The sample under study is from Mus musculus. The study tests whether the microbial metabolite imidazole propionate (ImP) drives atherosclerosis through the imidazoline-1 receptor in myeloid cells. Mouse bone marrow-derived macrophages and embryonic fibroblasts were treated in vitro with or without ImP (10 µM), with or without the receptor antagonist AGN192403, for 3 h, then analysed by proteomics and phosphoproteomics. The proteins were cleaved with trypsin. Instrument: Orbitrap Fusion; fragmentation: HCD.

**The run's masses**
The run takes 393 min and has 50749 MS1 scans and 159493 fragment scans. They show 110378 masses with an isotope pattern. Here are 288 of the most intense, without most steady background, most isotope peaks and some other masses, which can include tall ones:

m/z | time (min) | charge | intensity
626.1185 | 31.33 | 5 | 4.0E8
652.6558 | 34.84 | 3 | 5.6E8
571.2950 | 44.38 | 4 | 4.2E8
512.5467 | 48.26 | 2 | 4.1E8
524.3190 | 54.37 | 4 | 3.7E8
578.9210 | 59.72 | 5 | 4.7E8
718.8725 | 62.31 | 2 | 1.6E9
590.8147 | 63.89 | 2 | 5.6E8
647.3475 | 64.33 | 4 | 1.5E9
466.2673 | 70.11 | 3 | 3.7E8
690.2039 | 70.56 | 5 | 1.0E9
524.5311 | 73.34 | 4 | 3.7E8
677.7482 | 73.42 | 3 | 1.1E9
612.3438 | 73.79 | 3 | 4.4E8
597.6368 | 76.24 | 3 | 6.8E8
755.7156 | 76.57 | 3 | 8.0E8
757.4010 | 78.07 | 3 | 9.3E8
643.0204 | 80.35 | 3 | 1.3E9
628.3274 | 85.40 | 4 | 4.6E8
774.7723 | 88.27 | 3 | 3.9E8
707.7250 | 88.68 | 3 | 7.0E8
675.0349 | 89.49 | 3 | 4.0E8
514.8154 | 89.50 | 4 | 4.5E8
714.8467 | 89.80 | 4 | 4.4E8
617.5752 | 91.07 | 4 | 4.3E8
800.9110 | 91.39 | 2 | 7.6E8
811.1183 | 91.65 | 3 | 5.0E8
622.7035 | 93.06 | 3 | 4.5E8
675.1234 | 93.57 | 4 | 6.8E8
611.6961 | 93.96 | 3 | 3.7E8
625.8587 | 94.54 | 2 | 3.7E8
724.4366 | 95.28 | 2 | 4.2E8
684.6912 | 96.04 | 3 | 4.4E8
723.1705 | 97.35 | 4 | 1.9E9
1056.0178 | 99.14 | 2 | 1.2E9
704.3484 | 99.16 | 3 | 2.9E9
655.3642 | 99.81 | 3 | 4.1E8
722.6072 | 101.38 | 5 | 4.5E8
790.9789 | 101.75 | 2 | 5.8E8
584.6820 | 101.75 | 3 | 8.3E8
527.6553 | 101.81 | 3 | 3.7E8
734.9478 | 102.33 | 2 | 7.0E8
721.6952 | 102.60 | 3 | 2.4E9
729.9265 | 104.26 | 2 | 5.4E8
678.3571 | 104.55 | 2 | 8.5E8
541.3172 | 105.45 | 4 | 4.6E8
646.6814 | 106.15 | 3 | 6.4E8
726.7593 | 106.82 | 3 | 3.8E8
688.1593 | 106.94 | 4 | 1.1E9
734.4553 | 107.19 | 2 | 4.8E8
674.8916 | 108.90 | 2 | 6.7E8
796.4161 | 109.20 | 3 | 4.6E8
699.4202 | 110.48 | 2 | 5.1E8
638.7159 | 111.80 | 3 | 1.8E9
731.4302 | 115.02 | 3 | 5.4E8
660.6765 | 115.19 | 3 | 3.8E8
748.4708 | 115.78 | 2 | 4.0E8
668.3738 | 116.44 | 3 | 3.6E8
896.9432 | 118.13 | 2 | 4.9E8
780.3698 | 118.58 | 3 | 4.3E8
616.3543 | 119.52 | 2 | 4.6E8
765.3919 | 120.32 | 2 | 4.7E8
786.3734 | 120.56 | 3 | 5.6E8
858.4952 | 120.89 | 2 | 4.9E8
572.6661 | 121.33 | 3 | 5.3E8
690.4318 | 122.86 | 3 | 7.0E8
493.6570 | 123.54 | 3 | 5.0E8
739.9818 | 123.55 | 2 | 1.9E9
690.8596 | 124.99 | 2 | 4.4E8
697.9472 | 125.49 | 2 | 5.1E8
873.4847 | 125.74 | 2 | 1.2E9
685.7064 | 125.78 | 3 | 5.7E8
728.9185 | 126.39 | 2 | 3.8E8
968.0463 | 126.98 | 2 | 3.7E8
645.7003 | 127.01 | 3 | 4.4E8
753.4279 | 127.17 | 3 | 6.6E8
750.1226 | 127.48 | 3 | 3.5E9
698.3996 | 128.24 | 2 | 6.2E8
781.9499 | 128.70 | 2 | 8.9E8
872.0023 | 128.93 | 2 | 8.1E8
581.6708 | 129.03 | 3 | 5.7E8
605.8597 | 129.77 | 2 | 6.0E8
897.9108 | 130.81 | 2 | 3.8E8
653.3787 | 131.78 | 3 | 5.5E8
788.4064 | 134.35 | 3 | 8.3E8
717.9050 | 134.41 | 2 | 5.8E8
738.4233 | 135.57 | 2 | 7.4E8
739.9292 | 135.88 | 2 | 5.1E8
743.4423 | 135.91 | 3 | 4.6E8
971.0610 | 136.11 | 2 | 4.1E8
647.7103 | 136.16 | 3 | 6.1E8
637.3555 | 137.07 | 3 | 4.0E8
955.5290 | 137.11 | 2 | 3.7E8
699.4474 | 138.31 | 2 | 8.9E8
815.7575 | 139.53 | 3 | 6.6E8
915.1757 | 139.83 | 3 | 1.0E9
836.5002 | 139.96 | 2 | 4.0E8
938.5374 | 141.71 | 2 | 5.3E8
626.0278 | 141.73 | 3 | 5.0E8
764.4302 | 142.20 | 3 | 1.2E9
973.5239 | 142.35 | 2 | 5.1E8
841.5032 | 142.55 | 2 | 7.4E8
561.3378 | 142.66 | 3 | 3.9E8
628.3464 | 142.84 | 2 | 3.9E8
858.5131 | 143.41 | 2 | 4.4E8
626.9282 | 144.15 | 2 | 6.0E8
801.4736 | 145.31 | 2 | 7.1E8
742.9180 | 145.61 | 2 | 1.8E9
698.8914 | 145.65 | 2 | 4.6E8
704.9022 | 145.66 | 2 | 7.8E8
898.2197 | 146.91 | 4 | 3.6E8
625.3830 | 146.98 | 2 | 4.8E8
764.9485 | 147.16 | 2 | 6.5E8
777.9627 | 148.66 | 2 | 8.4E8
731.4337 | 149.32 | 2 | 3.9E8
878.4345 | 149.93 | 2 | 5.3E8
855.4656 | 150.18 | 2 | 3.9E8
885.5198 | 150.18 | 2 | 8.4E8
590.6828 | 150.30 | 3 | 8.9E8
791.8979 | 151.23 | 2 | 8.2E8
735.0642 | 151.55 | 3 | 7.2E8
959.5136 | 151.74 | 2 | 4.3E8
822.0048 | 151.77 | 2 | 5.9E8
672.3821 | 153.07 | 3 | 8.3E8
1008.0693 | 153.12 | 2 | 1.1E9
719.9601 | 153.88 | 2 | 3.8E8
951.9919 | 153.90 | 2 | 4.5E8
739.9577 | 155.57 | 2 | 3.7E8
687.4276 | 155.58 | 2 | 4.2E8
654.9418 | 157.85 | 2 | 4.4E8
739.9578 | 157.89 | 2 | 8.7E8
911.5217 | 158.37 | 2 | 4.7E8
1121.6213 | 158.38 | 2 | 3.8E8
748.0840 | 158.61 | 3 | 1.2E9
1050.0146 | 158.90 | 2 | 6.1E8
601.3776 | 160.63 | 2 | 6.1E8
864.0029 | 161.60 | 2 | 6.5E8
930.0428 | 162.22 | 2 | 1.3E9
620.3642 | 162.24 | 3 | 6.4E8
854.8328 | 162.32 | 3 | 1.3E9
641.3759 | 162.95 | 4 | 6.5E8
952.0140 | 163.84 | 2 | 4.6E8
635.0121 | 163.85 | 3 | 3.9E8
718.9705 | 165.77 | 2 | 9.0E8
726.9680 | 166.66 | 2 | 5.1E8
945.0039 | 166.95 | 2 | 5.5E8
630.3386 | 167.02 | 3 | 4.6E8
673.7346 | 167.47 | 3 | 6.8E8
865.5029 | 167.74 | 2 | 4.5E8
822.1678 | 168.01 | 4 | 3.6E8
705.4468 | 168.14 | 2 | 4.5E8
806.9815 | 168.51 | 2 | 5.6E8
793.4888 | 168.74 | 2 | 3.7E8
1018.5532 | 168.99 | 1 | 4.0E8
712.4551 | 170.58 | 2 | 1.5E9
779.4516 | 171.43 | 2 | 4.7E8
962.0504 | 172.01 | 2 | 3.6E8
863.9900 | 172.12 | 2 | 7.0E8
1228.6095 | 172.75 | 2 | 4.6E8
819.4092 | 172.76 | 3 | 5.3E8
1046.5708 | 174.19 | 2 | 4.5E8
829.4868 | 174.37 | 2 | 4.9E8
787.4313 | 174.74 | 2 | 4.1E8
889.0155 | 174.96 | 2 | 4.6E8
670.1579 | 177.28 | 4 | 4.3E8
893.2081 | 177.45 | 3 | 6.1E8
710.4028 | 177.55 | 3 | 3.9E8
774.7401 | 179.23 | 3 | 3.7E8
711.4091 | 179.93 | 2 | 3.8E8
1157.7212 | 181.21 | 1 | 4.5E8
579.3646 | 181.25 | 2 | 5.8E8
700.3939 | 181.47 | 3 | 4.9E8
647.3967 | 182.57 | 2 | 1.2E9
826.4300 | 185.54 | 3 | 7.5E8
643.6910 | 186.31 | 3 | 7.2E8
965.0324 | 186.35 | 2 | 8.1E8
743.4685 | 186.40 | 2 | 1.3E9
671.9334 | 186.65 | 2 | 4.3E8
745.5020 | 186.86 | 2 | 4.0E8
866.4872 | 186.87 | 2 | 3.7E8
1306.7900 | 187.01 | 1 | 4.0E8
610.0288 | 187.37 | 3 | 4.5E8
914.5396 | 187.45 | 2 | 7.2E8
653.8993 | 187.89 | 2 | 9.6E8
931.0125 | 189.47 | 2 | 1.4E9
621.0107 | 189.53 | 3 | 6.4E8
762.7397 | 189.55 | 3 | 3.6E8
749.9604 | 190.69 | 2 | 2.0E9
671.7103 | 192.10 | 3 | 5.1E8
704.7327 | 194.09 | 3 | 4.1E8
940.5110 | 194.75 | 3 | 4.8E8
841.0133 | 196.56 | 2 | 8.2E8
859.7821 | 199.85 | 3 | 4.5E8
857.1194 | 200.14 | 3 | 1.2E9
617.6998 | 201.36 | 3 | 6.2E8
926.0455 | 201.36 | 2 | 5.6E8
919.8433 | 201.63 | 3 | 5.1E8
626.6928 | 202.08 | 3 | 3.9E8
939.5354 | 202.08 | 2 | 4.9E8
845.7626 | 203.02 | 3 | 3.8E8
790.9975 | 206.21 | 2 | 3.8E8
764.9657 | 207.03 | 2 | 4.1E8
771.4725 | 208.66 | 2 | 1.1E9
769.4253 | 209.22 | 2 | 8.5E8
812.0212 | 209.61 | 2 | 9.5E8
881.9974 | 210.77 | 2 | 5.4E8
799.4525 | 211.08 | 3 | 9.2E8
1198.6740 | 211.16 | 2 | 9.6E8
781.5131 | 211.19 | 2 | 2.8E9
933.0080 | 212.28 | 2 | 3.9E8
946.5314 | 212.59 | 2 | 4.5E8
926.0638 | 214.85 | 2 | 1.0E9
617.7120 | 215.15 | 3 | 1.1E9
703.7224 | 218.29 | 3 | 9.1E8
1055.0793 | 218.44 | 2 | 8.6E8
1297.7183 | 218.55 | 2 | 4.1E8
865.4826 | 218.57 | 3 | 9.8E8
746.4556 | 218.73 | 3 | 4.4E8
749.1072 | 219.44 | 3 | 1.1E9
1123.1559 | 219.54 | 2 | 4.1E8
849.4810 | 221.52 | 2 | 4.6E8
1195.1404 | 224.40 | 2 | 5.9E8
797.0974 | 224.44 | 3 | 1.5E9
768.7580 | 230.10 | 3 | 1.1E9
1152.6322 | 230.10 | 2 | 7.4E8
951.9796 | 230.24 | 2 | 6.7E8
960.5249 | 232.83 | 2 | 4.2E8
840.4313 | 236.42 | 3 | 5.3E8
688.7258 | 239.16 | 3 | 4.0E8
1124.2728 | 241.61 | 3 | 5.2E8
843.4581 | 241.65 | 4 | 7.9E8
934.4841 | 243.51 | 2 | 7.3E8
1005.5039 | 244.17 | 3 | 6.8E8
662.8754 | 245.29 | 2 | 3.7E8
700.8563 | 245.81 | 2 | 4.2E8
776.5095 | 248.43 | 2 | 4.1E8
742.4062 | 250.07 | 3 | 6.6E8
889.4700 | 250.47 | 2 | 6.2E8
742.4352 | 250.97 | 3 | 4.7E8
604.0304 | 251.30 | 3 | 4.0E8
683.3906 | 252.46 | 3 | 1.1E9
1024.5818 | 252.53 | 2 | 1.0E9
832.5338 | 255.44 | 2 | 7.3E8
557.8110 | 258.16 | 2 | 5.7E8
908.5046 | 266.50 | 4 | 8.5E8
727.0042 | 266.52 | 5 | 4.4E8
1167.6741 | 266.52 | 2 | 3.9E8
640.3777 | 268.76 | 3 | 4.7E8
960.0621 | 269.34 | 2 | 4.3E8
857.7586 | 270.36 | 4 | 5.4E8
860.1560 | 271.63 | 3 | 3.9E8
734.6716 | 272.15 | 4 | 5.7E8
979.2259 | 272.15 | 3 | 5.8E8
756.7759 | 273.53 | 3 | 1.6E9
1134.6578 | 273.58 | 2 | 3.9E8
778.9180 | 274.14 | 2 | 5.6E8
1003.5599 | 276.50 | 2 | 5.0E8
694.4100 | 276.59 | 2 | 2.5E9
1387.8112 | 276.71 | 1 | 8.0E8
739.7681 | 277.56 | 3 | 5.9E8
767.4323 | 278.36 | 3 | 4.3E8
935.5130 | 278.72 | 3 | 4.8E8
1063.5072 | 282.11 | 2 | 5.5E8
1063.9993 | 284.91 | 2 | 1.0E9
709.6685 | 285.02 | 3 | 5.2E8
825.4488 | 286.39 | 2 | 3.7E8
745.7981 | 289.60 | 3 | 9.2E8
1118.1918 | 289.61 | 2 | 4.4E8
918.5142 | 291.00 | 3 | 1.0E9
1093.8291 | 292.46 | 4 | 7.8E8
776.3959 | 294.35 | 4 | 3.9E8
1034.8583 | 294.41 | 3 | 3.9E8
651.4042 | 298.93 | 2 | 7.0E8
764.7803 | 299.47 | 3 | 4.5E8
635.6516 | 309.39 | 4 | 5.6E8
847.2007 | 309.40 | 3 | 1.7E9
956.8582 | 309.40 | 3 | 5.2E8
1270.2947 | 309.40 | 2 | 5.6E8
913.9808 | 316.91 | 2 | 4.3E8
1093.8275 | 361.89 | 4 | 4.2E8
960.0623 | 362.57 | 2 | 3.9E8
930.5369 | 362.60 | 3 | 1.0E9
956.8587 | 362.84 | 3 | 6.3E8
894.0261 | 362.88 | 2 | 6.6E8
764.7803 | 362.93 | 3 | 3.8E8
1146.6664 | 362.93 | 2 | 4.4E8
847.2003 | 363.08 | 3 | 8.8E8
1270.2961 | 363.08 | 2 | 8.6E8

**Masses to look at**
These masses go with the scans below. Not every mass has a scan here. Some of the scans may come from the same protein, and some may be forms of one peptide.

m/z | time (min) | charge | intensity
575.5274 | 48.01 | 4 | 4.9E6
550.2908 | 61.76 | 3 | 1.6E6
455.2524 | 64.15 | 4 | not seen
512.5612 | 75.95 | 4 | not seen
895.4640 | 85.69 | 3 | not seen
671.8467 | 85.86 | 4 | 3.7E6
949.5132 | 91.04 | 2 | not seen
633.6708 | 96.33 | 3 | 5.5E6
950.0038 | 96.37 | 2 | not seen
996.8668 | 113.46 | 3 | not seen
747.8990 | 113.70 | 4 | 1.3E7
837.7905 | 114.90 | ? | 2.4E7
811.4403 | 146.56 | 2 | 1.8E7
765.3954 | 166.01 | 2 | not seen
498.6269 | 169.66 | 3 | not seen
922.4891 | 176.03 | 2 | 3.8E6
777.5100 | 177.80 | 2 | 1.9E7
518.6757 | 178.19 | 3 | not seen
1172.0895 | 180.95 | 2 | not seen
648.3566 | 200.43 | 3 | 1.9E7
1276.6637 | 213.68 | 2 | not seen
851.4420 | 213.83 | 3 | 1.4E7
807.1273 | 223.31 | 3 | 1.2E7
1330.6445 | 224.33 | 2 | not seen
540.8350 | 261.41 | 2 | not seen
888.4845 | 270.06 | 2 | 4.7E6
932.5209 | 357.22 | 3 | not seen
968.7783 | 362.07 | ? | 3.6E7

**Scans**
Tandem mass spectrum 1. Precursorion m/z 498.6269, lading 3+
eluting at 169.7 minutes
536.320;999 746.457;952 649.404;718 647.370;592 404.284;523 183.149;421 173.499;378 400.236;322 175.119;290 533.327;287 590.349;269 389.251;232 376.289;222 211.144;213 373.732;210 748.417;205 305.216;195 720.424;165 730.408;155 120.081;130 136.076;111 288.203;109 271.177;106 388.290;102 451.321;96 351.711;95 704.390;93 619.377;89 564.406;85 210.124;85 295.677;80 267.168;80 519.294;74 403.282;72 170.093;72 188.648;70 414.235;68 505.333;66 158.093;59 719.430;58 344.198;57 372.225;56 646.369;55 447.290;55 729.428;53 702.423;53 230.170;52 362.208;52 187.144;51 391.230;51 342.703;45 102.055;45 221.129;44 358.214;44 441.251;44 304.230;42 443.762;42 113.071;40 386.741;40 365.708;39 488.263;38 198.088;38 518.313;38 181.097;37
Rank 1: [TMTpro]-VEGGTPLFTLR
Certainty: confident
From: Dihydrolipoyllysine-residue succinyltransferase component of 2-oxoglutarate dehydrogenase complex, mitochondrial (Dlst, Q9D2G2)
Annotation:
y1: 175.119
y2: 288.203
y3: 389.251
y4: 536.320
y5: 649.404
y6: 746.457
y6++: 373.732
b1: 404.284
b2: 533.327
b3: 590.349
b4: 647.370
b5: 748.417
y1-NH3: 158.093
y2-NH3: 271.177
y3-NH3: 372.225
y4-H2O: 518.313
y4-NH3: 519.294
y6-NH3: 729.428
y8-H2O++: 443.762
b5-H2O: 730.408
a1: 376.289
a2: 505.333
a4: 619.377
a5: 720.424
internal PL-CO: 183.149
internal PL: 211.144
internal LFT-H2O: 344.198
internal PLF: 358.214
internal LFT: 362.208
immonium E: 102.055
immonium F: 120.081
tag ion: 305.216

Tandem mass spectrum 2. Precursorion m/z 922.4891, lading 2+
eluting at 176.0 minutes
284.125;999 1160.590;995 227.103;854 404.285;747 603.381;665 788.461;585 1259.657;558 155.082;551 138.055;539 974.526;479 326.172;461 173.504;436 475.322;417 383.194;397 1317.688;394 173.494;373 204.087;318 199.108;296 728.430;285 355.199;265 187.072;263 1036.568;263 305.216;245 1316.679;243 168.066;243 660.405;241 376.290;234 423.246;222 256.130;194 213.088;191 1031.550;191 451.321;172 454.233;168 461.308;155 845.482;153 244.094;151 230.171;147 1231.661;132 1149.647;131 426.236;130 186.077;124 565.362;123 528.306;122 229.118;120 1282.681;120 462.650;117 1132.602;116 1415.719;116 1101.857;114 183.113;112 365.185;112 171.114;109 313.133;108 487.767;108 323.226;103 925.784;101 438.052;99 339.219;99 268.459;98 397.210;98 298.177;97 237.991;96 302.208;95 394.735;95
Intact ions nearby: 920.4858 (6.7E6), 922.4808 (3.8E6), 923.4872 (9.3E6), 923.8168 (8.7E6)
Rank 1: [TMTpro]-VAQGQGEGEVGPEVAL
Certainty: confident
From: NADH dehydrogenase [ubiquinone] 1 beta subcomplex subunit 7 (Ndufb7, Q9CR61)
Annotation:
y3: 302.208
y5: 528.306
b1: 404.285
b2: 475.322
b3: 603.381
b4: 660.405
b5: 788.461
b6: 845.482
b7: 974.526
b8: 1031.550
b9: 1160.590
b10: 1259.657
b11: 1316.679
a1: 376.290
a9: 1132.602
a10: 1231.661
internal GEG: 244.094
internal GPE: 284.125
internal PEV: 326.172
internal EVGP: 383.194
internal PEVA: 397.210
tag ion: 305.216

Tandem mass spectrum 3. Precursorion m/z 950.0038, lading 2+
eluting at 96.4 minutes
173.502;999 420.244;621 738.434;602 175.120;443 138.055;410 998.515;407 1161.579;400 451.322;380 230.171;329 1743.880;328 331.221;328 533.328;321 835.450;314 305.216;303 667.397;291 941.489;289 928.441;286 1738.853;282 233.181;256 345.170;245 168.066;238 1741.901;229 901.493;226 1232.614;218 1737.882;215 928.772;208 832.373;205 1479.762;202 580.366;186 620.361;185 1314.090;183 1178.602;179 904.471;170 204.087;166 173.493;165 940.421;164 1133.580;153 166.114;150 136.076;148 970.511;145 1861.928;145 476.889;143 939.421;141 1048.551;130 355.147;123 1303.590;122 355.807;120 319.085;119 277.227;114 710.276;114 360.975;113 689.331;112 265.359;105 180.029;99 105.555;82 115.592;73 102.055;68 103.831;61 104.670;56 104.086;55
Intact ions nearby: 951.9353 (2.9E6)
Rank 1: [TMTpro]-DISTNYYASQ[Deamidated]K[TMTpro]
Certainty: confident
From: Endoplasmin (Hsp90b1, P08113)
Annotation:
y1: 451.322
y2: 580.366
y3: 667.397
y4: 738.434
y5: 901.493
y7: 1178.602
y10: 1479.762
b1: 420.244
b2: 533.328
b3: 620.361
b5: 835.450
b6: 998.515
b7: 1161.579
b8: 1232.614
a7: 1133.580
precursor-NH3++: 941.489
immonium Y: 136.076
tag ion: 305.216

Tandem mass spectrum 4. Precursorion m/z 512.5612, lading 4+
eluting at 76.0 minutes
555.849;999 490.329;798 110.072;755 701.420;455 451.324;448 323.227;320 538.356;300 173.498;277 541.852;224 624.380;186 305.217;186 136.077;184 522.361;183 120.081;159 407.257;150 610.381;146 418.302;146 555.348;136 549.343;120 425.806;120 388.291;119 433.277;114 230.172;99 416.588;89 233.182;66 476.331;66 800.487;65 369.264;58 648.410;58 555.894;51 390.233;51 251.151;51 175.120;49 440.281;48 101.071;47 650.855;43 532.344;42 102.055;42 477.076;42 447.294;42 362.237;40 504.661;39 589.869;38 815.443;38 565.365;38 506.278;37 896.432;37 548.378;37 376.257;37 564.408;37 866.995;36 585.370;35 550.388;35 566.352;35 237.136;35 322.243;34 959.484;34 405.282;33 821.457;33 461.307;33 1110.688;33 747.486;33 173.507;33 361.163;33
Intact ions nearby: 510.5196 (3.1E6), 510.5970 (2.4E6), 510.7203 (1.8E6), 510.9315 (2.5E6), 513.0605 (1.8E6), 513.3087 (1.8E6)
Rank 1: [TMTpro]-K[TMTpro]LEMHVYSK[TMTpro]
Certainty: confident
From: Cleavage and polyadenylation specificity factor subunit 3 (Cpsf3, Q9QXK7)
Annotation:
y1: 451.324
y2: 538.356
y3: 701.420
y4: 800.487
b1++: 369.264
b2++: 425.806
b3++: 490.329
b4: 1110.688
b4++: 555.849
b5++: 624.380
b5+++: 416.588
internal HV: 237.136
immonium E: 102.055
immonium H: 110.072
immonium Y: 136.077
tag ion: 305.217

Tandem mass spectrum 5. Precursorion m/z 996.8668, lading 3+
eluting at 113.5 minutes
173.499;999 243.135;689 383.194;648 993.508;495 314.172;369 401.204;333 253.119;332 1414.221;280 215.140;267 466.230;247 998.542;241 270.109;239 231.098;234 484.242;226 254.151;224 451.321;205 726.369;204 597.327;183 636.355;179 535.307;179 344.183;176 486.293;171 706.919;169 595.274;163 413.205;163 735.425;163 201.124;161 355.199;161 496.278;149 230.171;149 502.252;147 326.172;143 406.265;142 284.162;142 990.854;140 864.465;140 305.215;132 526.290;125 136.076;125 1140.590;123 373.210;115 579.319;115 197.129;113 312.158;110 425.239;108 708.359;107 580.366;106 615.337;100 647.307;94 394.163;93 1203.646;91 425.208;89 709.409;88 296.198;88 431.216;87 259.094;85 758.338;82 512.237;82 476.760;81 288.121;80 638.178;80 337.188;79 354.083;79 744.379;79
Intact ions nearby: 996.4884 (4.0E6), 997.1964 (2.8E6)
Rank 1: [TMTpro]-TETVEEPLEEDEAAK[TMTpro]EEK[TMTpro]
Certainty: confident
From: Endoplasmin (Hsp90b1, P08113)
Annotation:
y1: 451.321
y2: 580.366
y3: 709.409
y7++: 706.919
y12++: 998.542
b1: 406.265
b2: 535.307
b3: 636.355
b4: 735.425
b5: 864.465
b6: 993.508
b8: 1203.646
b15++: 1140.590
precursor-H2O+++: 990.854
tag ion: 305.215

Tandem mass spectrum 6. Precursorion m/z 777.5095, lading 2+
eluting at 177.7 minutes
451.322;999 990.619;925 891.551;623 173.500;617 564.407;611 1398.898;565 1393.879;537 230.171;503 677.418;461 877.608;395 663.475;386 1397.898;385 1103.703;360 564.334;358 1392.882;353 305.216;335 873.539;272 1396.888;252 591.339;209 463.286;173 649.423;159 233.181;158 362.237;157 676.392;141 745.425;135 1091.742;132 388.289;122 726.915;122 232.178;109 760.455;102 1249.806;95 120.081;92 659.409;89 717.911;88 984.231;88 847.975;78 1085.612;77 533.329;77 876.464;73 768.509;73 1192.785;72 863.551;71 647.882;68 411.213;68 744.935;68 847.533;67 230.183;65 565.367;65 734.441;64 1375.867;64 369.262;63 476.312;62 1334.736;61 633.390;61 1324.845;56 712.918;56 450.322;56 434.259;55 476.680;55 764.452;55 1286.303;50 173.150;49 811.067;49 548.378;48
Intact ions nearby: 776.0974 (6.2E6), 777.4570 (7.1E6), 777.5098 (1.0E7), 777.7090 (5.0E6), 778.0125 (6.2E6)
Rank 1: [TMTpro]-GTTITLVLK[TMTpro]
Certainty: confident
From: Endoplasmin (Hsp90b1, P08113)
Annotation:
y1: 451.322
y2: 564.407
y3: 663.475
y5: 877.608
y7: 1091.742
y8: 1192.785
b1: 362.237
b2: 463.286
b3: 564.334
b4: 677.418
b6: 891.551
b7: 990.619
b8: 1103.703
b4-H2O: 659.409
b5-H2O: 760.455
b6-H2O: 873.539
a4: 649.423
a6: 863.551
precursor-H2O++: 768.509
tag ion: 305.216

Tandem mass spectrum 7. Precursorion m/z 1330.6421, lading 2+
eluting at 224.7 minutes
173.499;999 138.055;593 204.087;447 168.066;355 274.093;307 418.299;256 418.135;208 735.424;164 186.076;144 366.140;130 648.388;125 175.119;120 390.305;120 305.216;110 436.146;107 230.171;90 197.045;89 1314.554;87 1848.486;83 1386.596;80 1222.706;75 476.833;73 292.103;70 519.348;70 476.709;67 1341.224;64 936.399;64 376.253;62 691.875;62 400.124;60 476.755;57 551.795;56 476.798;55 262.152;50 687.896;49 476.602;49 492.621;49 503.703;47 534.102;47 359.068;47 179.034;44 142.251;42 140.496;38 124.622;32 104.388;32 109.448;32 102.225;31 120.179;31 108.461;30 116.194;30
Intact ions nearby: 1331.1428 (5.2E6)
Rank 1: [TMTpro]-LTESPC[Carbamidomethyl]ALVASQYGWSGNMER
Certainty: probable
From: Endoplasmin (Hsp90b1, P08113)
Annotation:
y1: 175.119
y8: 936.399
y11: 1314.554
b1: 418.299
b2: 519.348
b3: 648.388
b4: 735.424
a1: 390.305
tag ion: 305.216

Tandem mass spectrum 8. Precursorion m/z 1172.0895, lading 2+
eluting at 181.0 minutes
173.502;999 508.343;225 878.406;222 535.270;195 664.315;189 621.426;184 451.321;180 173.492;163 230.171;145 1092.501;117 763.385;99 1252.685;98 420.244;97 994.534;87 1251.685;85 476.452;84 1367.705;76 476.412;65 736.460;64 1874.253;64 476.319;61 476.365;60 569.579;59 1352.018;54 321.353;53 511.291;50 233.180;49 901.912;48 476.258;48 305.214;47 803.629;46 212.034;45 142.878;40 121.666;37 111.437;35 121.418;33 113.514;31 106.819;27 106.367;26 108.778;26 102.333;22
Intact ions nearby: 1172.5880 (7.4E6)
Rank 1: [TMTpro]-DDEVDVDGTVEEDLGK[TMTpro]
Certainty: confident
From: Endoplasmin (Hsp90b1, P08113)
Annotation:
y1: 451.321
y2: 508.343
y3: 621.426
y4: 736.460
y6: 994.534
y9: 1251.685
b1: 420.244
b2: 535.270
b3: 664.315
b4: 763.385
b5: 878.406
b7: 1092.501
tag ion: 305.214
y9 M+1: 1252.685

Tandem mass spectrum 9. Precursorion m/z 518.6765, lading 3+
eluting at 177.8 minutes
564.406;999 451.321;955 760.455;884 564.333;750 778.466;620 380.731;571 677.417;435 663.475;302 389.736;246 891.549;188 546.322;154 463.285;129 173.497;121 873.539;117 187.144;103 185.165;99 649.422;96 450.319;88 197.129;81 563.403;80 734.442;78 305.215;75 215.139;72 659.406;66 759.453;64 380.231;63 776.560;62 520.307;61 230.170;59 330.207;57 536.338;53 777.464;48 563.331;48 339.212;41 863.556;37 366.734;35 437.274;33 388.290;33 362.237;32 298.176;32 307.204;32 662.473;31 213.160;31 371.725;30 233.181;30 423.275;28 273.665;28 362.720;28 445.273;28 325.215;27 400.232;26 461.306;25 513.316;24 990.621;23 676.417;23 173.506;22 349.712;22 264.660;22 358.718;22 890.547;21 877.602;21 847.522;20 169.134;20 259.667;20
The same neutral mass as scan 6, in a different charge state and at about the same time. Recurring here: scan 6's b3, b4, b6, b7, y1, y2, y3 and y5.
Rank 1: [TMTpro]-GTTITLVLK[TMTpro]
Certainty: confident
From: Endoplasmin (Hsp90b1, P08113)
Annotation:
y1: 451.321
y2: 564.406
y3: 663.475
y4: 776.560
y5: 877.602
b1: 362.237
b2: 463.285
b3: 564.333
b4: 677.417
b5: 778.466
b6: 891.549
b7: 990.621
b2-H2O: 445.273
b3-H2O: 546.322
b4-H2O: 659.406
b5-H2O: 760.455
b6-H2O: 873.539
a3: 536.338
a4: 649.422
a6: 863.556
internal LV-CO: 185.165
internal TI-CO: 187.144
internal TI-H2O: 197.129
internal LV: 213.160
internal TI: 215.139
tag ion: 305.215

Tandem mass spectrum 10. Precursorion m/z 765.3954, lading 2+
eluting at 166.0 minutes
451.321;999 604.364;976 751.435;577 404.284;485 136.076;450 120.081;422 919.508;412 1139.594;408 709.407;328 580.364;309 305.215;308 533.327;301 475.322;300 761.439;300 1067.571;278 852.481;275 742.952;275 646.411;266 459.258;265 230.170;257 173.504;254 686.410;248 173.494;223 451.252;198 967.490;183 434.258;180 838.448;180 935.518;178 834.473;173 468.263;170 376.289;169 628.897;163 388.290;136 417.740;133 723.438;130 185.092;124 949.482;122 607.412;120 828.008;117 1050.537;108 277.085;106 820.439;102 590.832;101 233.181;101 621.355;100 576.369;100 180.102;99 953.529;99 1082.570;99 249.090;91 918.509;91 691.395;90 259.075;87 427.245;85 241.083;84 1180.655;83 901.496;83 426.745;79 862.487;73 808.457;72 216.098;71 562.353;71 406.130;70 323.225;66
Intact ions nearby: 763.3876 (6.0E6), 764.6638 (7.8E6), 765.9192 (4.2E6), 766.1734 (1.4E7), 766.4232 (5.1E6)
Rank 1: [TMTpro]-EEEEEEK[TMTpro]
Certainty: confident
From: Endoplasmin (Hsp90b1, P08113) (or a close relative)
Annotation:
y1: 451.321
y2: 580.364
y3: 709.407
y4: 838.448
y5: 967.490
b1: 434.258
y2-H2O: 562.353
y3-H2O: 691.395
y4-H2O: 820.439
y5-H2O: 949.482
tag ion: 305.215

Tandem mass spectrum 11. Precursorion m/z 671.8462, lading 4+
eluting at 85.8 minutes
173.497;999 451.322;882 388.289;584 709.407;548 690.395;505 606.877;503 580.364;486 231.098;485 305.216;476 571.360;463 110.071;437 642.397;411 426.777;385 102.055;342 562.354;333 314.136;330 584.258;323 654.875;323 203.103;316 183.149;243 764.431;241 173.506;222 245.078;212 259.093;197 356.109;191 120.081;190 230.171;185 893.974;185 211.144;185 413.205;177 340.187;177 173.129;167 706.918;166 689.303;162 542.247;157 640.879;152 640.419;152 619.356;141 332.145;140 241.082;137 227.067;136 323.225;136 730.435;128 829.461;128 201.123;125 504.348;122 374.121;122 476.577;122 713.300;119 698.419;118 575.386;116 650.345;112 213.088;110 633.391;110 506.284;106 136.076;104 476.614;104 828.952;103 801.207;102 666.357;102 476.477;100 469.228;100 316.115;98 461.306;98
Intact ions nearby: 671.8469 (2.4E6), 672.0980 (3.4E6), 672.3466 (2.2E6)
Relative to scan 5, the neutral mass is about 304.22 Da lighter. Recurring here: scan 5's y1, y2, y3 and y7++.
Rank 1: TETVEEPLEEDEAAK[TMTpro]EEK[TMTpro]
Certainty: confident
From: Endoplasmin (Hsp90b1, P08113)
Annotation:
y1: 451.322
y2: 580.364
y3: 709.407
y4++: 571.360
y5++: 606.877
y6++: 642.397
y7++: 706.918
y8++: 764.431
y9++: 828.952
b2: 231.098
b3: 332.145
b6: 689.303
y2-H2O: 562.354
y6-H2O++: 633.391
b2-H2O: 213.088
b3-H2O: 314.136
b4-H2O: 413.205
b5-H2O: 542.247
a2: 203.103
internal DEA: 316.115
internal EPL: 340.187
internal EED-H2O: 356.109
internal EED: 374.121
internal EEPL: 469.228
internal AAK[TMTpro]: 575.386
internal PLEED: 584.258
internal PLEEDE: 713.300
immonium E: 102.055
tag ion: 305.216
y9++ M+1: 829.461

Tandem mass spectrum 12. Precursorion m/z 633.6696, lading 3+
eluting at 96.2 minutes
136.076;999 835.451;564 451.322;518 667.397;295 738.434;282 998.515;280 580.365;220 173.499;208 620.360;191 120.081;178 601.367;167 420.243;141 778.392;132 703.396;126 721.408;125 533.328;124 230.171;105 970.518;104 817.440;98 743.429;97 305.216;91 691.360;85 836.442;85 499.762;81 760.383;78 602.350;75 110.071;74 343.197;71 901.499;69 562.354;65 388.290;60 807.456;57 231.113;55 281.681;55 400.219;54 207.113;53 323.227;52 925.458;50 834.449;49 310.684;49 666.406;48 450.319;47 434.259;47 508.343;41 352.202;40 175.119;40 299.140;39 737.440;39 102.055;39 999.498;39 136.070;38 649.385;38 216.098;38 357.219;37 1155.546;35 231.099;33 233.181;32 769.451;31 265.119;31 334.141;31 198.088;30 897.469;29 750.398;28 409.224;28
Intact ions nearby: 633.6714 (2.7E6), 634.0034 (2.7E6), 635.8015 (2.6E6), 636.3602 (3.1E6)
Same neutral mass as scan 3, at another charge and at about the same time. Shared peaks include scan 3's b3, b5, b6, y1, y2, y3, y4 and y5.
Rank 1: [TMTpro]-DISTNYYASQ[Deamidated]K[TMTpro]
Certainty: confident
From: Endoplasmin (Hsp90b1, P08113)
Annotation:
y1: 451.322
y2: 580.365
y3: 667.397
y4: 738.434
y5: 901.499
b1: 420.243
b2: 533.328
b3: 620.360
b4: 721.408
b5: 835.451
b6: 998.515
y2-H2O: 562.354
y3-H2O: 649.385
b3-H2O: 602.350
b4-H2O: 703.396
b5-H2O: 817.440
a5: 807.456
a6: 970.518
internal TN-H2O: 198.088
internal TN: 216.098
immonium Y: 136.076
tag ion: 305.216

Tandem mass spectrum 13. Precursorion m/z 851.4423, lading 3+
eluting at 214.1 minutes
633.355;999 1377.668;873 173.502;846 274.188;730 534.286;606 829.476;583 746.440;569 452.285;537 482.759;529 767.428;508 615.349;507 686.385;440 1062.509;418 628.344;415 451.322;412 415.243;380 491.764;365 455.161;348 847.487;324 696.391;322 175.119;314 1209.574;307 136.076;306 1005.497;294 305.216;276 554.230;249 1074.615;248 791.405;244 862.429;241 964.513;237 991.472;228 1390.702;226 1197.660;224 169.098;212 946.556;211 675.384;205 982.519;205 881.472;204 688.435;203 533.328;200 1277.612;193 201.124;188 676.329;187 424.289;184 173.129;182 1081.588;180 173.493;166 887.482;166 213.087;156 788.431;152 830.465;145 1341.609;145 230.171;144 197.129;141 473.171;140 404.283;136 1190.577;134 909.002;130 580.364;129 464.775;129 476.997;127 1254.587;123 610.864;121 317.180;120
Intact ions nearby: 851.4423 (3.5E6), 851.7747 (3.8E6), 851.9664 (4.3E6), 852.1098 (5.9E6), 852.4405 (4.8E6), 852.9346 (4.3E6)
Rank 1: [TMTpro]-NDVITVQTPAFAESVTEGDVR
Certainty: confident
From: Dihydrolipoyllysine-residue succinyltransferase component of 2-oxoglutarate dehydrogenase complex, mitochondrial (Dlst, Q9D2G2)
Annotation:
y1: 175.119
y2: 274.188
y6: 676.329
y8: 862.429
y9: 991.472
y10: 1062.509
y11: 1209.574
y13: 1377.668
b2: 534.286
b3: 633.355
b4: 746.440
b5: 847.487
b6: 946.556
b7: 1074.615
b3-H2O: 615.349
b5-H2O: 829.476
b5-NH3: 830.465
tag ion: 305.216

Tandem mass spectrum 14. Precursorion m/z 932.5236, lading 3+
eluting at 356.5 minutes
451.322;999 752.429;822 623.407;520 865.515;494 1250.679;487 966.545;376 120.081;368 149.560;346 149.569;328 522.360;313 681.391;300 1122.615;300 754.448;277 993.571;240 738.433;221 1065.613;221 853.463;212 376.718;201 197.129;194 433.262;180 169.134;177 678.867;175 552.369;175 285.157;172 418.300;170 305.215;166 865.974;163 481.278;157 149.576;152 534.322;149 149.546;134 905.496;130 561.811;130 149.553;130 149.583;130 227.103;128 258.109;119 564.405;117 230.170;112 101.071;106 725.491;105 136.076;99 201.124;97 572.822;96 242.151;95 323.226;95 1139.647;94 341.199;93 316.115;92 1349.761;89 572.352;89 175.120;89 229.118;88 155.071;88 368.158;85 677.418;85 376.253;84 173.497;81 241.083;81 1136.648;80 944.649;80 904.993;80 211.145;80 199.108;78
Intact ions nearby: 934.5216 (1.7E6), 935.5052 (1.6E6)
Rank 1: [TMTpro]-ASAFALQEQPVVNAVIDDATK[TMTpro]
Certainty: confident
From: Dihydrolipoyllysine-residue succinyltransferase component of 2-oxoglutarate dehydrogenase complex, mitochondrial (Dlst, Q9D2G2)
Annotation:
y1: 451.322
y2: 552.369
y3: 623.407
y4: 738.433
y5: 853.463
y6: 966.545
y7: 1065.613
y8: 1136.648
y10: 1349.761
b1: 376.253
b3: 534.322
b4: 681.391
b5: 752.429
b6: 865.515
b7: 993.571
b8: 1122.615
b9: 1250.679
internal PV-CO: 169.134
internal PV: 197.129
internal ID-CO: 201.124
internal ID: 229.118
internal LQ: 242.151
internal QE: 258.109
internal VNA: 285.157
internal PVVNA: 481.278
immonium Q: 101.071
immonium F: 120.081
tag ion: 305.215

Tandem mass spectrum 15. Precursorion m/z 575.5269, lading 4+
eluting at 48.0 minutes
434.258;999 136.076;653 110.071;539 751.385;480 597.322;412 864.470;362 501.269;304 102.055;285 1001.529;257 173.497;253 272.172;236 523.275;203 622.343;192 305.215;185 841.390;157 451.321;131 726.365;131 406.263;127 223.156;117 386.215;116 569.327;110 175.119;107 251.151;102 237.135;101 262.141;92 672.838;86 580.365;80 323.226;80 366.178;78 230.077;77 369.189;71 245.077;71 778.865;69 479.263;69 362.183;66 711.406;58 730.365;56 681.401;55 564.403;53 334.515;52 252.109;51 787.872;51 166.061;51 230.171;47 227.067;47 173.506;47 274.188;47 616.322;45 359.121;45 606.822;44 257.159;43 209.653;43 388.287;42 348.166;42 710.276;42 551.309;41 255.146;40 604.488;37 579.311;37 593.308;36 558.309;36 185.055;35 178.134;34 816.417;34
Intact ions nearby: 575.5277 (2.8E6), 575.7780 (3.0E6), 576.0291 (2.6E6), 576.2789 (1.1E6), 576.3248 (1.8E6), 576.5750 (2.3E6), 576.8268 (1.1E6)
Rank 1: [TMTpro]-EYEDNDEVHIEVHNPR
Certainty: confident
From: Cleavage and polyadenylation specificity factor subunit 3 (Cpsf3, Q9QXK7)
Annotation:
y1: 175.119
y2: 272.172
y3: 386.215
y4: 523.275
y4++: 262.141
y5: 622.343
y6: 751.385
y7: 864.470
y8: 1001.529
y8++: 501.269
y8+++: 334.515
y11++: 672.838
b1: 434.258
b2: 597.322
b3: 726.365
b4: 841.390
y2-NH3: 255.146
y3-NH3: 369.189
y13-NH3++: 778.865
b2-H2O: 579.311
a1: 406.263
a2: 569.327
internal HI-CO: 223.156
internal ED-H2O: 227.067
internal DN: 230.077
internal VH: 237.135
internal ED: 245.077
internal HI: 251.151
internal HN: 252.109
internal EVH-H2O: 348.166
internal EDN: 359.121
internal EVH: 366.178
internal EVHI: 479.263
immonium E: 102.055
immonium H: 110.071
immonium Y: 136.076
tag ion: 305.215

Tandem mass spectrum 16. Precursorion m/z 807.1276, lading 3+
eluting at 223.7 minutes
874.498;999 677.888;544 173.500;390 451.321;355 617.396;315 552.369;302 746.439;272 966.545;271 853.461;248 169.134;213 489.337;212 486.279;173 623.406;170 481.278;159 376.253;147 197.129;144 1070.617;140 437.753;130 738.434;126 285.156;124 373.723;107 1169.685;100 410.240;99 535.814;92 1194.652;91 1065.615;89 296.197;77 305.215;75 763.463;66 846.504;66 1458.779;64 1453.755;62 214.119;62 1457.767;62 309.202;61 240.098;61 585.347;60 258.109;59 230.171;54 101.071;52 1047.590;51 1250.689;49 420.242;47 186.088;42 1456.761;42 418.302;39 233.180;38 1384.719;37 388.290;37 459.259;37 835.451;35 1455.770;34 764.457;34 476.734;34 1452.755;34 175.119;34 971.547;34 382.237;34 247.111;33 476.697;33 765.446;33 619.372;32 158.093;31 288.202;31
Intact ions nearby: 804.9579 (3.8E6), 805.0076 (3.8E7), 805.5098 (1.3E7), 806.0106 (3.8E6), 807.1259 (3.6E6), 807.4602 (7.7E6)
Against scan 14, this peptide measures about 376.19 Da lighter. Shared peaks include scan 14's b1, y1, y2, y3, y4, y5, y6 and y7. Moved by the same mass: that scan's b6 to 489.337 (b2 here), b7 to 617.396 (b3 here), b8 to 746.439 (b4 here), b9 to 874.498 (b5 here).
Rank 1: [TMTpro]-ALQEQPVVNAVIDDATK[TMTpro]
Certainty: confident
From: Dihydrolipoyllysine-residue succinyltransferase component of 2-oxoglutarate dehydrogenase complex, mitochondrial (Dlst, Q9D2G2)
Annotation:
y1: 451.321
y2: 552.369
y3: 623.406
y4: 738.434
y5: 853.461
y6: 966.545
y7: 1065.615
y9: 1250.689
b1: 376.253
b2: 489.337
b3: 617.396
b4: 746.439
b5: 874.498
b6: 971.547
b7: 1070.617
b8: 1169.685
y5-H2O: 835.451
a5: 846.504
internal NA-CO: 158.093
internal PV-CO: 169.134
internal NA: 186.088
internal PV: 197.129
internal VN: 214.119
internal QE-H2O: 240.098
internal QE: 258.109
internal VNA: 285.156
internal PVV: 296.197
internal PVVN: 410.240
internal PVVNA: 481.278
immonium Q: 101.071
tag ion: 305.215

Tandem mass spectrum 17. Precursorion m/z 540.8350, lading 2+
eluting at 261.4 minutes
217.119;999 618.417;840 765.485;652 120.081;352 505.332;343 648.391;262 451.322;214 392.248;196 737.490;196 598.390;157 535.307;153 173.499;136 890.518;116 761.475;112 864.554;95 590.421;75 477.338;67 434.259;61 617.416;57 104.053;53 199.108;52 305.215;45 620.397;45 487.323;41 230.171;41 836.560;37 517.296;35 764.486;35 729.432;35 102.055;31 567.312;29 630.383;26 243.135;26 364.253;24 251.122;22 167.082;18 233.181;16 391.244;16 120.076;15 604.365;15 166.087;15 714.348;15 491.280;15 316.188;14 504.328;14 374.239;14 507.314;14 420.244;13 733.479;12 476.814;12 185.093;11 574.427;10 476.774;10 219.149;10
Rank 1: [TMTpro]-SILFVPT
Certainty: probable
From: Endoplasmin (Hsp90b1, P08113)
Annotation:
y2: 217.119
y3: 316.188
b1: 392.248
b2: 505.332
b3: 618.417
b4: 765.485
b5: 864.554
y1-H2O: 102.055
y2-H2O: 199.108
b2-H2O: 487.323
a1: 364.253
a2: 477.338
a3: 590.421
a4: 737.490
a5: 836.560
immonium F: 120.081
tag ion: 305.215

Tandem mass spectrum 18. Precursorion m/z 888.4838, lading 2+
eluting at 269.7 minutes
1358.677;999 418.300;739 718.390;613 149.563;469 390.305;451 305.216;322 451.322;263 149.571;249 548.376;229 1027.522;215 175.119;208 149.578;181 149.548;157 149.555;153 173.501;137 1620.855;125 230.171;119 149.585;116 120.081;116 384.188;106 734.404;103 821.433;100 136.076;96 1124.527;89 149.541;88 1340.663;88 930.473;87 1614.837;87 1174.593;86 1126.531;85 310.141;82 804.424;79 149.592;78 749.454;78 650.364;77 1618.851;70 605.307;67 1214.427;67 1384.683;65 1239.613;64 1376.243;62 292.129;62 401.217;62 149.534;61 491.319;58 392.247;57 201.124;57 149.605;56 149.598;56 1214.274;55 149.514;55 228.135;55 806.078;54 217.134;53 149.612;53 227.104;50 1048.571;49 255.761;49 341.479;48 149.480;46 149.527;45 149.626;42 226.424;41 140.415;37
Rank 1: [TMTpro]-IPSFPPDLGFPER
Certainty: confident
From: NADH dehydrogenase [ubiquinone] 1 beta subcomplex subunit 7 (Ndufb7, Q9CR61)
Annotation:
y1: 175.119
y3: 401.217
y5: 605.307
y6: 718.390
y8: 930.473
y9: 1027.522
y10: 1174.593
y12: 1358.677
b1: 418.300
b4: 749.454
y3-NH3: 384.188
y12-H2O: 1340.663
a1: 390.305
internal PE: 227.104
internal PPD: 310.141
immonium F: 120.081
tag ion: 305.216
Probable second peptide in the scan: [TMTpro]-SVNESLNNLFITEEDYQALR/3 at m/z 887.12, with b2 491.319, y5 650.364, b4 734.404, b5 821.433, y9 1124.527, y11 1384.683

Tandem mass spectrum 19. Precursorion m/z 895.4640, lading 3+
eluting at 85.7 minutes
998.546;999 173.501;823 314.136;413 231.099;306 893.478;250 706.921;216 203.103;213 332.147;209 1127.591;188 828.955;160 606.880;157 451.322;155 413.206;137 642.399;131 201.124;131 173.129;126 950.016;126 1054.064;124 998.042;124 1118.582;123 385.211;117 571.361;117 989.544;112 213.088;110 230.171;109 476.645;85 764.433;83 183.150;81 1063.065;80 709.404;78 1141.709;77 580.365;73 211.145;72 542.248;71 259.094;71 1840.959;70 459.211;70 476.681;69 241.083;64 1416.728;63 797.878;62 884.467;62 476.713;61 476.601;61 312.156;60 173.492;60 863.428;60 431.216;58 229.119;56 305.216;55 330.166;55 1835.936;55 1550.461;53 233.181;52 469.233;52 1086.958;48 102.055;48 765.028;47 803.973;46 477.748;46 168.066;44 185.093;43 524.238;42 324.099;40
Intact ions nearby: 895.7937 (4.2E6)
Same neutral mass as scan 11, in a different charge state and at about the same time. Shared peaks include that scan's y2, y3, y4++, y5++, y6++, y7++, y8++ and y9++.
Rank 1: TETVEEPLEEDEAAK[TMTpro]EEK[TMTpro]
Certainty: confident
From: Endoplasmin (Hsp90b1, P08113)
Annotation:
y1: 451.322
y2: 580.365
y3: 709.404
y4: 1141.709
y4++: 571.361
y5++: 606.880
y6++: 642.399
y7++: 706.921
y8++: 764.433
y9++: 828.955
y10++: 893.478
y11++: 950.016
y12++: 998.546
y13++: 1063.065
y14++: 1127.591
b2: 231.099
b3: 332.147
b4: 431.216
y10-H2O++: 884.467
y12-H2O++: 989.544
y13-H2O++: 1054.064
y14-H2O++: 1118.582
b2-H2O: 213.088
b3-H2O: 314.136
b4-H2O: 413.206
b5-H2O: 542.248
a2: 203.103
internal TV-CO: 173.129
internal PL-CO: 183.150
internal TV: 201.124
internal PL: 211.145
internal VE: 229.119
internal EE-H2O: 241.083
internal EE: 259.094
internal ETV-H2O: 312.156
internal ETV: 330.166
internal ETVE: 459.211
internal EEPL: 469.233
immonium E: 102.055
tag ion: 305.216

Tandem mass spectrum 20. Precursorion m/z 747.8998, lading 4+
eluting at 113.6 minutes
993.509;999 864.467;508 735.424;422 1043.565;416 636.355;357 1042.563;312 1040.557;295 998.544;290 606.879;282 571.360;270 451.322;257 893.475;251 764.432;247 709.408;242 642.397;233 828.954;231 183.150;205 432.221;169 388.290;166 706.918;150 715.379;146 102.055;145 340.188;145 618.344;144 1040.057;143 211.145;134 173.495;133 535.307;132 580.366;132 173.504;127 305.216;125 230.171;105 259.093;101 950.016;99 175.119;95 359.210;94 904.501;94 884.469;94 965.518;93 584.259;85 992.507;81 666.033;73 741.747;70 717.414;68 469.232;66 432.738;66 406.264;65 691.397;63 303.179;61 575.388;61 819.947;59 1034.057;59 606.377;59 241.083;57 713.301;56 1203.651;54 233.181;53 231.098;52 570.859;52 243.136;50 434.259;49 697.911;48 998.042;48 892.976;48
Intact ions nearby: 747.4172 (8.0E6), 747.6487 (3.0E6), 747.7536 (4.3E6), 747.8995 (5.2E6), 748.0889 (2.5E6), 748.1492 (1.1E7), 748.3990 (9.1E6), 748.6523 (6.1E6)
The same neutral mass as scan 5, at another charge and at about the same time. The peaks in common include scan 5's b5, b6, b8, y1, y2, y3, y7++ and y12++.
Rank 1: [TMTpro]-TETVEEPLEEDEAAK[TMTpro]EEK[TMTpro]
Certainty: confident
From: Endoplasmin (Hsp90b1, P08113)
Annotation:
y1: 451.322
y2: 580.366
y3: 709.408
y4++: 571.360
y5++: 606.879
y6++: 642.397
y7++: 706.918
y8++: 764.432
y9++: 828.954
y10++: 893.475
y11++: 950.016
y12++: 998.544
y12+++: 666.033
b1: 406.264
b2: 535.307
b3: 636.355
b4: 735.424
b5: 864.467
b6: 993.509
b8: 1203.651
y3-H2O: 691.397
y7-H2O++: 697.911
y9-H2O++: 819.947
y10-H2O++: 884.469
b3-H2O: 618.344
b4-H2O: 717.414
a6: 965.518
internal PL-CO: 183.150
internal PL: 211.145
internal ET: 231.098
internal EE-H2O: 241.083
internal LE: 243.136
internal EE: 259.093
internal EPL: 340.188
internal EEPL: 469.232
internal AAK[TMTpro]: 575.388
internal PLEED: 584.259
internal PLEEDE: 713.301
immonium E: 102.055
tag ion: 305.216

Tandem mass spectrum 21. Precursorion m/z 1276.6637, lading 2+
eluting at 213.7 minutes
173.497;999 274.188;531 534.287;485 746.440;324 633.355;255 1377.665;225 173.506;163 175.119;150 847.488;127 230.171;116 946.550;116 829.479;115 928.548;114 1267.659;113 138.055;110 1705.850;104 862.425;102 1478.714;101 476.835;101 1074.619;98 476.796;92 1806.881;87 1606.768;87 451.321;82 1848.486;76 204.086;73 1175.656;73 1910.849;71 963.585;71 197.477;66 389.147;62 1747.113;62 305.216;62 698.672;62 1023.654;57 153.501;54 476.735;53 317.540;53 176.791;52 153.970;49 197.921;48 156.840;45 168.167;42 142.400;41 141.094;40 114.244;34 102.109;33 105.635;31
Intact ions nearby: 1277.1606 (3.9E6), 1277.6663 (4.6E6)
Same neutral mass as scan 13, at another charge and at about the same time. Shared peaks include that scan's b4, b5, b6, b7, y1, y2, y8 and y13.
Rank 1: [TMTpro]-NDVITVQTPAFAESVTEGDVR
Certainty: confident
From: Dihydrolipoyllysine-residue succinyltransferase component of 2-oxoglutarate dehydrogenase complex, mitochondrial (Dlst, Q9D2G2)
Annotation:
y1: 175.119
y2: 274.188
y8: 862.425
y13: 1377.665
y14: 1478.714
y15: 1606.768
y16: 1705.850
y17: 1806.881
b2: 534.287
b3: 633.355
b4: 746.440
b5: 847.488
b6: 946.550
b7: 1074.619
b8: 1175.656
b5-H2O: 829.479
b6-H2O: 928.548
precursor-H2O++: 1267.659
tag ion: 305.216

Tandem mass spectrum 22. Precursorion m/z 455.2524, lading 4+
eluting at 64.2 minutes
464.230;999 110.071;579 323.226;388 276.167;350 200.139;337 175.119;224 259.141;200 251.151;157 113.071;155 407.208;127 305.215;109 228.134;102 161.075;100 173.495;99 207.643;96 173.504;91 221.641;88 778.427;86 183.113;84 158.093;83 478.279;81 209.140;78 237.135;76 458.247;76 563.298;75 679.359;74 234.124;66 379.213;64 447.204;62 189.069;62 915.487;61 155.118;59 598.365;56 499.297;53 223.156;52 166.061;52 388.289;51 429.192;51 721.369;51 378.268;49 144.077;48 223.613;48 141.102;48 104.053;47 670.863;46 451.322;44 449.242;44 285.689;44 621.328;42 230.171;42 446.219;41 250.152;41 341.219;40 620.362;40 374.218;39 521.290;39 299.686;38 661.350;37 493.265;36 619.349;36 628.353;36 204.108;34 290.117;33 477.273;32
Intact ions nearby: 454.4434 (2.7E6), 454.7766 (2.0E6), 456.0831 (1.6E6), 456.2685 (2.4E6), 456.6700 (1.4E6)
Rank 1: [TMTpro]-NLLHVTDTGVGMTR
Certainty: probable
From: Endoplasmin (Hsp90b1, P08113)
Annotation:
y1: 175.119
y2: 276.167
y3: 407.208
y3++: 204.108
y4: 464.230
y5: 563.298
y7: 721.369
b9++: 628.353
y1-NH3: 158.093
y2-NH3: 259.141
y4-H2O: 446.219
y4-NH3: 447.204
y4-H2O++: 223.613
b9-H2O++: 619.349
internal GM-CO: 161.075
internal GM: 189.069
internal HV-CO: 209.140
internal LH-CO: 223.156
internal HV: 237.135
internal LH: 251.151
internal GMT: 290.117
immonium M: 104.053
immonium H: 110.071
tag ion: 305.215

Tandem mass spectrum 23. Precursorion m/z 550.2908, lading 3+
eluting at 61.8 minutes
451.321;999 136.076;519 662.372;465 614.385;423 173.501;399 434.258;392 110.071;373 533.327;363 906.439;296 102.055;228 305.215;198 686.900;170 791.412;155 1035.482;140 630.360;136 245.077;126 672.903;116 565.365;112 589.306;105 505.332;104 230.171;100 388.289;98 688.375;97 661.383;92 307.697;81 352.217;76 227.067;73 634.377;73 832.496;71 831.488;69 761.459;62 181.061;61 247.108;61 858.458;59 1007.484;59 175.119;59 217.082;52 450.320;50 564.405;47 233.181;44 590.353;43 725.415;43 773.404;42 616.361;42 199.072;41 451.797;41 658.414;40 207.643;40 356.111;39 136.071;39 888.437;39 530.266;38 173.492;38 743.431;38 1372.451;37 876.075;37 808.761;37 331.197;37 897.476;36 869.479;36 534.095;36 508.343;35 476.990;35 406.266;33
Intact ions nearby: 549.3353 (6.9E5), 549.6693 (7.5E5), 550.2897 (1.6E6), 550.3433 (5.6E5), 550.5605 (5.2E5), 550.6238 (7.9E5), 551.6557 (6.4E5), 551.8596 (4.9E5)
Rank 1: [TMTpro]-EVEEDEYK[TMTpro]
Certainty: confident
From: Endoplasmin (Hsp90b1, P08113)
Annotation:
y1: 451.321
y2: 614.385
y2++: 307.697
y3: 743.431
y4: 858.458
b1: 434.258
b2: 533.327
b3: 662.372
b4: 791.412
b5: 906.439
b6: 1035.482
y3-H2O: 725.415
b4-H2O: 773.404
b5-H2O: 888.437
a1: 406.266
a2: 505.332
a3: 634.377
a6: 1007.484
internal ED-CO: 217.082
internal ED-H2O: 227.067
internal ED: 245.077
immonium E: 102.055
immonium Y: 136.076
tag ion: 305.215

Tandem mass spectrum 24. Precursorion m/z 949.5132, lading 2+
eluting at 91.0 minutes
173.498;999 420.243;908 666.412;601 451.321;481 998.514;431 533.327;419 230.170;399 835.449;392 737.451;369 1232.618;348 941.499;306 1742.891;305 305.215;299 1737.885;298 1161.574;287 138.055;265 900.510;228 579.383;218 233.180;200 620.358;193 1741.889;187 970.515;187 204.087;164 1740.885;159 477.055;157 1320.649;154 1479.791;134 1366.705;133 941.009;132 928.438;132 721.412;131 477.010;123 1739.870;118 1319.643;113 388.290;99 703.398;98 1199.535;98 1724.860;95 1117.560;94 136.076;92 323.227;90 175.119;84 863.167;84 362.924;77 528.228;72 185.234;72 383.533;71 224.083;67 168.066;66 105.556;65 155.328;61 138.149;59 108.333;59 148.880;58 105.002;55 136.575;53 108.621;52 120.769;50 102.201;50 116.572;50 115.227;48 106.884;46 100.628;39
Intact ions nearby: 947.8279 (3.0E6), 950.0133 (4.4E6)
Against scan 12, the neutral mass is about 0.98 Da lighter. Recurring here: scan 12's b1, b2, b3, b4, b5, b6 and y1. Moved by the same mass: scan 12's y2 to 579.383, y3 to 666.412, y4 to 737.451, y5 to 900.510.
Rank 1: [TMTpro]-DISTNYYASQK[TMTpro]
Certainty: confident
From: Endoplasmin (Hsp90b1, P08113)
Annotation:
y1: 451.321
y2: 579.383
y3: 666.412
y4: 737.451
y5: 900.510
b1: 420.243
b2: 533.327
b3: 620.358
b4: 721.412
b5: 835.449
b6: 998.514
b7: 1161.574
b8: 1232.618
b9: 1319.643
b4-H2O: 703.398
a6: 970.515
precursor-NH3++: 941.009
immonium Y: 136.076
tag ion: 305.215
b9 M+1: 1320.649

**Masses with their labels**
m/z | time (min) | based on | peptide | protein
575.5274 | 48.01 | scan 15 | [TMTpro]-EYEDNDEVHIEVHNPR | Cpsf3
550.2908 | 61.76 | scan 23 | [TMTpro]-EVEEDEYK[TMTpro] | Hsp90b1
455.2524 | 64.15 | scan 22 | [TMTpro]-NLLHVTDTGVGMTR | Hsp90b1
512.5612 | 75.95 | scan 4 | [TMTpro]-K[TMTpro]LEMHVYSK[TMTpro] | Cpsf3
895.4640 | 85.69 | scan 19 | TETVEEPLEEDEAAK[TMTpro]EEK[TMTpro] | Hsp90b1
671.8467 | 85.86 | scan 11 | TETVEEPLEEDEAAK[TMTpro]EEK[TMTpro] | Hsp90b1
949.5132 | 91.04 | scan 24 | [TMTpro]-DISTNYYASQK[TMTpro] | Hsp90b1
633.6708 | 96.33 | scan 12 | [TMTpro]-DISTNYYASQ[Deamidated]K[TMTpro] | Hsp90b1
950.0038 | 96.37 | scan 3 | [TMTpro]-DISTNYYASQ[Deamidated]K[TMTpro] | Hsp90b1
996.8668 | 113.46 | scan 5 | [TMTpro]-TETVEEPLEEDEAAK[TMTpro]EEK[TMTpro] | Hsp90b1
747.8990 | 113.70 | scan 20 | [TMTpro]-TETVEEPLEEDEAAK[TMTpro]EEK[TMTpro] | Hsp90b1
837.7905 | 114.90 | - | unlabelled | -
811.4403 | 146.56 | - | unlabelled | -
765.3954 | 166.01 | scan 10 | [TMTpro]-EEEEEEK[TMTpro] | Hsp90b1 (or a close relative)
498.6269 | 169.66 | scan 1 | [TMTpro]-VEGGTPLFTLR | Dlst
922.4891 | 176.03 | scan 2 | [TMTpro]-VAQGQGEGEVGPEVAL | Ndufb7
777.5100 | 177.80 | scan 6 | [TMTpro]-GTTITLVLK[TMTpro] | Hsp90b1
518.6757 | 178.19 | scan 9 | [TMTpro]-GTTITLVLK[TMTpro] | Hsp90b1
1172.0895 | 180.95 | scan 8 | [TMTpro]-DDEVDVDGTVEEDLGK[TMTpro] | Hsp90b1
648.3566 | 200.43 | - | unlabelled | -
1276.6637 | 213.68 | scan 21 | [TMTpro]-NDVITVQTPAFAESVTEGDVR | Dlst
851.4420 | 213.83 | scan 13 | [TMTpro]-NDVITVQTPAFAESVTEGDVR | Dlst
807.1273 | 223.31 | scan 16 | [TMTpro]-ALQEQPVVNAVIDDATK[TMTpro] | Dlst
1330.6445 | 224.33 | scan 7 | [TMTpro]-LTESPC[Carbamidomethyl]ALVASQYGWSGNMER | Hsp90b1
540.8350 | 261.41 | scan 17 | [TMTpro]-SILFVPT | Hsp90b1
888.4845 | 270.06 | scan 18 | [TMTpro]-IPSFPPDLGFPER | Ndufb7
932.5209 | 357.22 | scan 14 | [TMTpro]-ASAFALQEQPVVNAVIDDATK[TMTpro] | Dlst
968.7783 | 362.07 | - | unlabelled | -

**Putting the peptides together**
- Scans 1, 13, 14, 16 and 21: 4 peptides of Dihydrolipoyllysine-residue succinyltransferase component of 2-oxoglutarate dehydrogenase complex, mitochondrial (Dlst, Q9D2G2). These scans cover residues 69-89, 135-145 and 288-308 of its 454 residues.
- Scans 2 and 18: 2 peptides of NADH dehydrogenase [ubiquinone] 1 beta subcomplex subunit 7 (Ndufb7, Q9CR61). These scans cover residues 22-34 and 122-137 of its 137 residues.
- Scans 3, 5, 6, 7, 8, 9, 10, 11, 12, 17, 19, 20, 22, 23 and 24: 9 peptides of Endoplasmin (Hsp90b1, P08113). These scans cover residues 22-37, 143-156, 244-252, 286-303, 313-319, 349-356, 385-391, 640-660 and 672-682 of its 802 residues. 1 of the peptides could also come from a close relative.
- Scans 4 and 15: 2 peptides of Cleavage and polyadenylation specificity factor subunit 3 (Cpsf3, Q9QXK7). These scans cover residues 434-449 and 604-612 of its 684 residues.